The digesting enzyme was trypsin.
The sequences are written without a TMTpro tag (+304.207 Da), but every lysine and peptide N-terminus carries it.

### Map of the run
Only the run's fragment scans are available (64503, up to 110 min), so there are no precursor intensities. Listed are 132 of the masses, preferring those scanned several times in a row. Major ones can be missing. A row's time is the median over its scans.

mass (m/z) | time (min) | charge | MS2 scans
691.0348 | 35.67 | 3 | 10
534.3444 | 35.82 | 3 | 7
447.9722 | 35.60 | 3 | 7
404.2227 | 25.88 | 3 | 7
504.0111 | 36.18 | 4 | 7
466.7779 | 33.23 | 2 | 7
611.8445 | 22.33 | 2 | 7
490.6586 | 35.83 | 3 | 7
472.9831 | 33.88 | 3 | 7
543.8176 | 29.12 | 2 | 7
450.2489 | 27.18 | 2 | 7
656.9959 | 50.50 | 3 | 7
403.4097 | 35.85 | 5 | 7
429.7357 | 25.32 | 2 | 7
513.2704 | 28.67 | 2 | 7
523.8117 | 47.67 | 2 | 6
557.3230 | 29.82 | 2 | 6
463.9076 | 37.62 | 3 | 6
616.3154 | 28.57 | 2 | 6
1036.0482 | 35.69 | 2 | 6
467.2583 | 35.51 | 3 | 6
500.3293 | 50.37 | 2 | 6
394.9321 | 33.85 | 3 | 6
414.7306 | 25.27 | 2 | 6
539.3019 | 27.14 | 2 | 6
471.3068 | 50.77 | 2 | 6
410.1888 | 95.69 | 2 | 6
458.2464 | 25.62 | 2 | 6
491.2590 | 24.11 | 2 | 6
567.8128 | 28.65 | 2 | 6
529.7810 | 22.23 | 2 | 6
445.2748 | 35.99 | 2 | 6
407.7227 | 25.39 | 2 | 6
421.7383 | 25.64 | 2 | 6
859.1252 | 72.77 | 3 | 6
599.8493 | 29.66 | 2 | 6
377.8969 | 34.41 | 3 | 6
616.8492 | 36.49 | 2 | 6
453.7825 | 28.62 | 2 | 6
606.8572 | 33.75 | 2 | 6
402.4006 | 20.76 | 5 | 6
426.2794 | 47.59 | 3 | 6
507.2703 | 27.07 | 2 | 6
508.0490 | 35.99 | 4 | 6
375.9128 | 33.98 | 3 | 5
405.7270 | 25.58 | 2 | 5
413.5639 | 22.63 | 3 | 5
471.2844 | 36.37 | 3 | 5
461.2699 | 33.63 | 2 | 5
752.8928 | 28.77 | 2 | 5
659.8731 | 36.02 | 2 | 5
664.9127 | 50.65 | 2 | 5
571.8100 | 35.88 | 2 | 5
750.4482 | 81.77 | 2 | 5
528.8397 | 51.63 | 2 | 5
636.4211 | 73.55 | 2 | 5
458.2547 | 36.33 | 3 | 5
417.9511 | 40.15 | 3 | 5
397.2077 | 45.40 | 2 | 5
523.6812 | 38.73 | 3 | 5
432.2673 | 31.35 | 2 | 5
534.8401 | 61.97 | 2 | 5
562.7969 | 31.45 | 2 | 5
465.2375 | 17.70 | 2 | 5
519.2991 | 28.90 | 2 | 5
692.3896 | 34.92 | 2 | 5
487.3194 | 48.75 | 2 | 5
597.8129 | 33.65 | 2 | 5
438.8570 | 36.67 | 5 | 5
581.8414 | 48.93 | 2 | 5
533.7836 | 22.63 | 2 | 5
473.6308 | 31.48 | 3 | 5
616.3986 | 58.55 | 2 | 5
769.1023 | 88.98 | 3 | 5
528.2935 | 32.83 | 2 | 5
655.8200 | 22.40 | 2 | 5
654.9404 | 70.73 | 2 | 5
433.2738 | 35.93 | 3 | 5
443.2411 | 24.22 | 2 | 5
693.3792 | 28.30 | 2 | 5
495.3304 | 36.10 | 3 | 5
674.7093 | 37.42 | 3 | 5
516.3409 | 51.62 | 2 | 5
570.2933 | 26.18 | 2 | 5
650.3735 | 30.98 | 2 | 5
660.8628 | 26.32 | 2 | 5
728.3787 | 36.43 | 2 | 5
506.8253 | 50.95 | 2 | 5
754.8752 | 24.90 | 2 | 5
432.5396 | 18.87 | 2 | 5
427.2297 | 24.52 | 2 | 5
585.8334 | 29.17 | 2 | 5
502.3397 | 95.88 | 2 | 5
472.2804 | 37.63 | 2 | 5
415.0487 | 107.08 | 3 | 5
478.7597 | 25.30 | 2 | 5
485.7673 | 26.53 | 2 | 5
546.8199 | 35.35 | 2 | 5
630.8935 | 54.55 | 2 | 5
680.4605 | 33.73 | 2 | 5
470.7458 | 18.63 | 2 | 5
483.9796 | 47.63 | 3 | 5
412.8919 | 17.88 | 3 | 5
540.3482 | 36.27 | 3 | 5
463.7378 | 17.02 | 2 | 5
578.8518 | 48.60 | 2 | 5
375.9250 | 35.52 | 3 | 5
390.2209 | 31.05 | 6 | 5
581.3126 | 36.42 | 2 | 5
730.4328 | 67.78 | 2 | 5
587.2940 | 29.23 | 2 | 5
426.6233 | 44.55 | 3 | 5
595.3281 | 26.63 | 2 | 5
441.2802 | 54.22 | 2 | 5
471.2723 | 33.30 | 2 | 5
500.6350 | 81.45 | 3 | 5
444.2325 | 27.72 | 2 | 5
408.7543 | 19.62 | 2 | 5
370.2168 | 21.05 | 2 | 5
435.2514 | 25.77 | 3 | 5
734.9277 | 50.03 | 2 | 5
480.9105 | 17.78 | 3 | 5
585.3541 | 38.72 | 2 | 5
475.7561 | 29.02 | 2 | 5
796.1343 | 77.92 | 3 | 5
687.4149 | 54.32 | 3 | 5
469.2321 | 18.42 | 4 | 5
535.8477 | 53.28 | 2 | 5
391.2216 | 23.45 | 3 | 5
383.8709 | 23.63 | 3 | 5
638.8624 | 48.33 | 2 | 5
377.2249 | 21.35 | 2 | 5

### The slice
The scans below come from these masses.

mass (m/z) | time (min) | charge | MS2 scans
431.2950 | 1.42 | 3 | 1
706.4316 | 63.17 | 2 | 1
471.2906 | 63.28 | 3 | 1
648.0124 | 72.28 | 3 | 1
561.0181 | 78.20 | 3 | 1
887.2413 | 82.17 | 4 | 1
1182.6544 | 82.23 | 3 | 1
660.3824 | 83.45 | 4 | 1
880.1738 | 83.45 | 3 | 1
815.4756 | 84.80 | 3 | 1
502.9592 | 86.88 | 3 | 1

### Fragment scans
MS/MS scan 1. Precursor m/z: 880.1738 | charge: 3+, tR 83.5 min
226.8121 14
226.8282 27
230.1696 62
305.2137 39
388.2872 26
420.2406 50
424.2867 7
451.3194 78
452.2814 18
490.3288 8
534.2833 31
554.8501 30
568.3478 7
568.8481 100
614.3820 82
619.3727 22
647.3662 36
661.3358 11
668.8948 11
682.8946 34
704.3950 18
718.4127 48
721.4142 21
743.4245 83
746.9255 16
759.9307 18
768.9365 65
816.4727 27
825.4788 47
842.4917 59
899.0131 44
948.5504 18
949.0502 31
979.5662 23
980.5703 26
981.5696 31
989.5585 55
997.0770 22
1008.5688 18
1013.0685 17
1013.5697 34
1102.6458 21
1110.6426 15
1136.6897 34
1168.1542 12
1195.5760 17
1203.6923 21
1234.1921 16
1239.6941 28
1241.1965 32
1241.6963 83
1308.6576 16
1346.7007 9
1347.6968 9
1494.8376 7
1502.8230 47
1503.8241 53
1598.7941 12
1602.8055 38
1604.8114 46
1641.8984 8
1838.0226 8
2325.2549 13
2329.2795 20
Proposed peptides:
1) DNIGKPMATLFVEYK (0.99)
Labelled peaks:
b5^2 568.85
y3 743.42
y2 614.38
y1 451.32
b9^2 768.94
y4 842.49
y5 989.56
y10 M+1 1503.82
b1 420.24
b8^2 718.41
b10^2 825.48
y10 1502.82
b11^2 899.01
cleaved tag 305.21
b3 647.37
b7^2 682.89
b13^2 M+1 1013.57
b5 1136.69
b2 534.28
b12^2 M+1 949.05
b10-H2O^2 816.47
a3 619.37
y6 1102.65
y7 1203.69
b4 704.40
b9-H2O^2 759.93
b12^2 948.55
b13^2 1013.07
internal-PMATLF 661.34
internal-GK 490.33

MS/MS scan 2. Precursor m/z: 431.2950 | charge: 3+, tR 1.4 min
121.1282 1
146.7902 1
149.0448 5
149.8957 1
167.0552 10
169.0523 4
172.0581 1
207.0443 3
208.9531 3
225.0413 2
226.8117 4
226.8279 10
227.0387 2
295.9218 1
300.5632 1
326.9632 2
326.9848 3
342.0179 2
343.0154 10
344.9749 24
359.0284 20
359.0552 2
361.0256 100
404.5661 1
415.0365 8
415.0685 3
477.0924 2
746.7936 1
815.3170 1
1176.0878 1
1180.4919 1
Proposed peptides: none found

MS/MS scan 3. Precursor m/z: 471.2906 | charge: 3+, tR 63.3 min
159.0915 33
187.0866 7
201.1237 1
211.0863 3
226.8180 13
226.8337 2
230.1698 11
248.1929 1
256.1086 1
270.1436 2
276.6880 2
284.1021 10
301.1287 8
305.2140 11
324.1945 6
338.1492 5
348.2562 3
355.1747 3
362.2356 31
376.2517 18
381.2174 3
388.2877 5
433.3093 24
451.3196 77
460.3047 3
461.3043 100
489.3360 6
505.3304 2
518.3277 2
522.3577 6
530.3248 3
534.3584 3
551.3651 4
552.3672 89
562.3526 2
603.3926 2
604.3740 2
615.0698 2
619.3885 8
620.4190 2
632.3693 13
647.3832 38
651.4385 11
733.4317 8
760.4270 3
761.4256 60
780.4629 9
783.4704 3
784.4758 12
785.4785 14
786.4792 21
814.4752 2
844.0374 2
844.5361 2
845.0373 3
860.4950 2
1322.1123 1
Proposed peptides:
1) GVWNVTK (0.99)
Labelled peaks:
b2 461.30
y2 552.37
y1 451.32
b4 761.43
b3 647.38
immonium W 159.09
b1 362.24
a2 433.31
cleaved tag 305.21
y3 651.44
internal-WN 301.13
a4 733.43
a3 619.39
y2-H2O 534.36
y2^2 276.69
b5 860.50
internal-VT 201.12

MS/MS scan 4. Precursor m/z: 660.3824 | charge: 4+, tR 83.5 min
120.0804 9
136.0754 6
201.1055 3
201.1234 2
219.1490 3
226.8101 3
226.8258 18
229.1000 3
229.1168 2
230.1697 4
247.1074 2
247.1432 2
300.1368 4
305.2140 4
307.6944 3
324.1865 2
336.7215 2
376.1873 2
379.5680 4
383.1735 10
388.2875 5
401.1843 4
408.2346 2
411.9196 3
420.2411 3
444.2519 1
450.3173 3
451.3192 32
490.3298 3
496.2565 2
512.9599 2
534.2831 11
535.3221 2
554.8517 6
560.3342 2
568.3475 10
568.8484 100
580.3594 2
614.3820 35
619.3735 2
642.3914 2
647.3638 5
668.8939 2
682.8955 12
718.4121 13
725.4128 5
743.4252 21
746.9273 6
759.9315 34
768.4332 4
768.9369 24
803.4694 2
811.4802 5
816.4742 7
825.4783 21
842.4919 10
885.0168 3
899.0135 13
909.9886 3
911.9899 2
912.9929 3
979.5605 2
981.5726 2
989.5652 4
Same neutral mass as scan 1, in a different charge state and at about the same time. The peaks in common include that scan's b9^2, b10^2, b11^2, y1, y2, y3, y4 and y5.
Proposed peptides:
1) DNIGKPMATLFVEYK (0.99)
Labelled peaks:
b5^2 568.85
y2 614.38
b9-H2O^2 759.93
y1 451.32
b9^2 768.94
y3 743.43
b10^2 825.48
b8^2 718.41
b11^2 899.01
b7^2 682.90
b2 534.28
y4 842.49
immonium F 120.08
b10-H2O^2 816.47
immonium Y 136.08
y3-H2O 725.41
b3 647.36
internal-PMAT 401.18
cleaved tag 305.21
internal-PMA 300.14
y5 989.57
internal-GK 490.33
b1 420.24
internal-PM 229.10
y2^2 307.69
internal-FV-CO 219.15
internal-PM-CO 201.11
a3 619.37
internal-FV 247.14
internal-FVE 376.19
b5-NH3^2 560.33
internal-VE-CO 201.12
internal-VE 229.12

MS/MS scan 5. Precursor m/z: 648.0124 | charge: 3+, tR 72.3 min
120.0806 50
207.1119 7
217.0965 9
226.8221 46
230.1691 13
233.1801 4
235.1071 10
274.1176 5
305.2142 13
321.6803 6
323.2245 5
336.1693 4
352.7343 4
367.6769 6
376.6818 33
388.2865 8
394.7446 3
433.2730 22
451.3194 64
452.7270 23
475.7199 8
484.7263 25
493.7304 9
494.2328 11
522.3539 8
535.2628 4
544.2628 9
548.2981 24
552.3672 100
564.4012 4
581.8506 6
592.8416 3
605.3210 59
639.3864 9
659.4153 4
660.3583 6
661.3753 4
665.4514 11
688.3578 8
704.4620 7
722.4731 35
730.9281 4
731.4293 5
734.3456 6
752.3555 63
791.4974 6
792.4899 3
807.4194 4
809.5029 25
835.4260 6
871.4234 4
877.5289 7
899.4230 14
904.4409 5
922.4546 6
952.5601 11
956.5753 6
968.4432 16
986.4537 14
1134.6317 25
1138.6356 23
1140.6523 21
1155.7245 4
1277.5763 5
Proposed peptides:
1) QN(deam)GM(ox)FSFSGLTK (0.98)
Labelled peaks:
y2 552.37
y1 451.32
b4 752.36
b3 605.32
immonium F 120.08
y4 722.47
y5 809.50
b2 548.30
b1 433.27
b6-H2O 968.44
b5 899.42
b6 986.45
cleaved tag 305.21
y3 665.45
internal-FS 235.11
internal-FS-H2O 217.10
b4-CH4SO 688.36
internal-FS-CO 207.11
y4-H2O 704.46
y6 956.58
b6-CH4SO 922.45
b5-CH4SO 835.43
y5-H2O 791.50
b4-H2O 734.35
y9-H2O^2 660.36
b9 1277.58
y4-H2O^2 352.73
a5 871.42

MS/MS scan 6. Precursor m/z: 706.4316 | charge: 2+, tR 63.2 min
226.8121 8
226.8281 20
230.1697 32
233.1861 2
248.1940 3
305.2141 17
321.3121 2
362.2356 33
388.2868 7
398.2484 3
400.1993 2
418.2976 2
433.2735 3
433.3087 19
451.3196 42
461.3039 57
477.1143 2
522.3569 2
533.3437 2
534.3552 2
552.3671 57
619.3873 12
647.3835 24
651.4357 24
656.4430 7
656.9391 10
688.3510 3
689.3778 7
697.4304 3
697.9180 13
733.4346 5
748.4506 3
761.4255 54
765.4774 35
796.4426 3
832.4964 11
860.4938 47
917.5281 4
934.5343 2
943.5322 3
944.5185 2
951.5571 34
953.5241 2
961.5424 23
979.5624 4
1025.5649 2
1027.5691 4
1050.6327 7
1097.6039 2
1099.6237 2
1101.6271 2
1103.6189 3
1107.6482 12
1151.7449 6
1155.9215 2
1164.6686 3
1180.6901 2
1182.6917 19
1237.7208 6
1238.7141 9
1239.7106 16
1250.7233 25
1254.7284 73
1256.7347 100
The same neutral mass as scan 3, at another charge and at about the same time. The peaks in common include that scan's b1, b2, b3, b4, b5, y1, y2 and y3.
Proposed peptides:
1) GVWNVTK (0.99)
Labelled peaks:
y2 552.37
b2 461.30
b4 761.43
b5 860.49
y1 451.32
y4 765.48
y5 951.56
b1 362.24
y3 651.44
b3 647.38
b6 961.54
a2 433.31
cleaved tag 305.21
precursor-NH3^2 697.92
a3 619.39
a5 832.50
y6 1050.63
a4 733.43
precursor-H2O^2 697.43
y4-NH3 748.45
b6-H2O 943.53
y5-NH3 934.53
b6-NH3 944.52
internal-VWN 400.20
y2-H2O 534.36

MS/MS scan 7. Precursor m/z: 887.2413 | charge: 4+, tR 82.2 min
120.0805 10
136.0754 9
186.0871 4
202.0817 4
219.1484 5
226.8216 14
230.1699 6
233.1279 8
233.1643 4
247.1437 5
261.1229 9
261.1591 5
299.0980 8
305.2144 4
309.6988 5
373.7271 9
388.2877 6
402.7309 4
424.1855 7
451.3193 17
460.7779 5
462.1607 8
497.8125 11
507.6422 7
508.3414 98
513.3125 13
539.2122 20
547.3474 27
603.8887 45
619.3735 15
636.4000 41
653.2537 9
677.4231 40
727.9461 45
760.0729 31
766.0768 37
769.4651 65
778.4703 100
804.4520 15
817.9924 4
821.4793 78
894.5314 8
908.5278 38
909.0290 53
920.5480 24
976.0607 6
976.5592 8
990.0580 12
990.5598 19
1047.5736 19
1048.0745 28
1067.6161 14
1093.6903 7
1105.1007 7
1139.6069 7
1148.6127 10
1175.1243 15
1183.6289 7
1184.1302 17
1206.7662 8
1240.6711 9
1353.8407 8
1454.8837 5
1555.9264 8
Proposed peptides:
1) EKQVLFTTPYYDNSALFVGQQGK (0.98)
Labelled peaks:
b8^2 778.47
y2 508.34
y5 821.48
b8-H2O^2 769.47
b10^2 M+1 909.03
b5^2 603.89
b7^2 727.95
y3 636.40
b6^2 677.42
b10^2 908.53
b12^2 M+1 1048.07
b4^2 547.35
y6 920.55
internal-PYYD 539.21
b12^2 1047.57
b11^2 M+1 990.56
y1 451.32
b15^2 M+1 1184.13
y3-NH3 619.37
b15-NH3^2 1175.12
y5-NH3 804.45
y7 1067.62
b11^2 990.06
b3^2 497.81
immonium F 120.08
internal-PY 261.12
internal-PYYDN 653.25
immonium Y 136.08
internal-PY-CO 233.13
b5 1206.77
b6 1353.84
b8 1555.93
b4 1093.69
b15^2 1183.63
b14-NH3^2 1139.61
internal-PYY 424.19
internal-FV-CO 219.15
internal-LF 261.16
y6^2 460.78
internal-FV 247.14
b7 1454.88
y5-NH3^2 402.73
internal-NS 202.08
b9-H2O^2 817.99
cleaved tag 305.21
internal-GQ 186.09
internal-LF-CO 233.16

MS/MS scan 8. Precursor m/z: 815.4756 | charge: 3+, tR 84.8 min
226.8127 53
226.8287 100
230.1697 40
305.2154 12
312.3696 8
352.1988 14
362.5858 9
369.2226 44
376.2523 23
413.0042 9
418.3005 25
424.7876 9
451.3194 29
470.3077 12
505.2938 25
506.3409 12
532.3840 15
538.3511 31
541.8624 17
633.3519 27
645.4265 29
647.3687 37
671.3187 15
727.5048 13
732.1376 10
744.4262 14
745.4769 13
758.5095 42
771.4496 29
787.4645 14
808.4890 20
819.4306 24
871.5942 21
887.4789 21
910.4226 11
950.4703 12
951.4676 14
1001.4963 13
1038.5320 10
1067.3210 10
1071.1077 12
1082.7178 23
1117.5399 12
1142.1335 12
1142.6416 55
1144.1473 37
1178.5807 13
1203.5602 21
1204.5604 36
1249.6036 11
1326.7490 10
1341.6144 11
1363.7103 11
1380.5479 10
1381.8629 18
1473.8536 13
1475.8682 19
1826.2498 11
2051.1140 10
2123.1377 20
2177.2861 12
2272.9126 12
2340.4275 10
Proposed peptides:
1) AEQWMLDALAQKK (0.50)
2) AEQWMIDALAQKK (0.50)
The I/L forms fit the peaks equally well.
Labelled peaks for the first candidate:
y1 451.32
b3 633.35
b2 505.29
b4 819.43
b1 376.25
y4 1082.72
y7 1381.86
y4^2 541.86
b5 M+1 951.47
b7 1178.58
b5 950.47
cleaved tag 305.22
y3^2 506.34

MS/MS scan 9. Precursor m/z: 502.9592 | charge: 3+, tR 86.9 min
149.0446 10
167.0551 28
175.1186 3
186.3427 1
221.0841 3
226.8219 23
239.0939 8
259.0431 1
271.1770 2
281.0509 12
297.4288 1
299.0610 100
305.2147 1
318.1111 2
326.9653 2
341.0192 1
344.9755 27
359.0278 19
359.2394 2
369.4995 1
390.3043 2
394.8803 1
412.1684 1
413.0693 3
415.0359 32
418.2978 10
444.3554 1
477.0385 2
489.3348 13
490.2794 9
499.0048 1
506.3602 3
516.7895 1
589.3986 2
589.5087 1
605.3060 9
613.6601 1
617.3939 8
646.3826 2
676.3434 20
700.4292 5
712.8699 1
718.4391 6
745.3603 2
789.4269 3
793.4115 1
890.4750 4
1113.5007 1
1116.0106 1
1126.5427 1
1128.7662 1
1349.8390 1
Proposed peptides:
1) LAQTIADMALR (0.99)
Labelled peaks:
y6 676.34
b2 489.33
b1 418.30
y4 490.28
y5 605.31
b3 617.39
b4 718.44
b4-H2O 700.43
y8 890.48
y7 789.43
y1 175.12
a1 390.30
internal-ADM 318.11
y2-NH3 271.18
y3 359.24
a3 589.40
cleaved tag 305.21

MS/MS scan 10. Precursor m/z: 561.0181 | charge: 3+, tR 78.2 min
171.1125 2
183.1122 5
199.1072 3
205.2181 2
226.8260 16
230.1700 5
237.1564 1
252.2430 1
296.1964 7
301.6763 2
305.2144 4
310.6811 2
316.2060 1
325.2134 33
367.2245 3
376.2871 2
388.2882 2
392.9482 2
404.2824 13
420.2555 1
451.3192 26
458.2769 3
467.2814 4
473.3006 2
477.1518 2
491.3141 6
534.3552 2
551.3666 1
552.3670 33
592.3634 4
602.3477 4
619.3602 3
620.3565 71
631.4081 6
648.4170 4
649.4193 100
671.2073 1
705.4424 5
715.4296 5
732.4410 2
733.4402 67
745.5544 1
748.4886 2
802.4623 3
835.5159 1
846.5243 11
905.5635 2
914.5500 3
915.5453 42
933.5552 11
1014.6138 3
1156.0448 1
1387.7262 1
Proposed peptides:
1) VSELLSVPTK (0.99)
Labelled peaks:
y3 649.42
b3 620.36
b4 733.44
b6-H2O 915.55
y3^2 325.21
y2 552.37
y1 451.32
b1 404.28
b5 846.52
b6 933.56
y3-H2O 631.41
b2 491.31
a4 705.44
b4-H2O 715.43
b3-H2O 602.35
cleaved tag 305.21
a3 592.36
b7-H2O 1014.61
internal-PT 199.11
internal-PT-CO 171.11
y2-H2O 534.36
b2-H2O 473.30
y4 748.49
a1 376.29
a6 905.56
y5 835.52
y3-H2O^2 316.21

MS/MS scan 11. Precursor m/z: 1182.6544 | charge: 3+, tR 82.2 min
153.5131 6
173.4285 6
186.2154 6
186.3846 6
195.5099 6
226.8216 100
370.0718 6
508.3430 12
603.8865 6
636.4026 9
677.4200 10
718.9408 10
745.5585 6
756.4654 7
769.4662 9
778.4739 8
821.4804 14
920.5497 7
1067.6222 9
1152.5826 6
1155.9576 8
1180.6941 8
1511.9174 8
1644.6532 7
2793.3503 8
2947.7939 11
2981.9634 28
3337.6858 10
The same neutral mass as scan 7, at another charge and at about the same time. Recurring here: that scan's b5^2, b6^2, b8^2, y2, y3, y5, y6 and y7.
Proposed peptides:
1) EKQVLFTTPYYDNSALFVGQQGK (0.90)
Labelled peaks:
y5 821.48
y2 508.34
b7-H2O^2 718.94
b6^2 677.42
b8-H2O^2 769.47
y3 636.40
y7 1067.62
b8^2 778.47
y8 1180.69
y6 920.55
b5^2 603.89

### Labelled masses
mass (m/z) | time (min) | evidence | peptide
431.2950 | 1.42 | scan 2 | unknown
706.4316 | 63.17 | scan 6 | GVWNVTK
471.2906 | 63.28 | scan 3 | GVWNVTK
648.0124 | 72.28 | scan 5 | QN(deam)GM(ox)FSFSGLTK
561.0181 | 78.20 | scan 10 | VSELLSVPTK
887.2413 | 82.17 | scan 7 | EKQVLFTTPYYDNSALFVGQQGK
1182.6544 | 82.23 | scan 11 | EKQVLFTTPYYDNSALFVGQQGK
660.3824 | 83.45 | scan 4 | DNIGKPMATLFVEYK
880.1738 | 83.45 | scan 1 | DNIGKPMATLFVEYK
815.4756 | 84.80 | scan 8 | AEQWMLDALAQKK (I or L uncertain)
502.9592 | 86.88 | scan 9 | LAQTIADMALR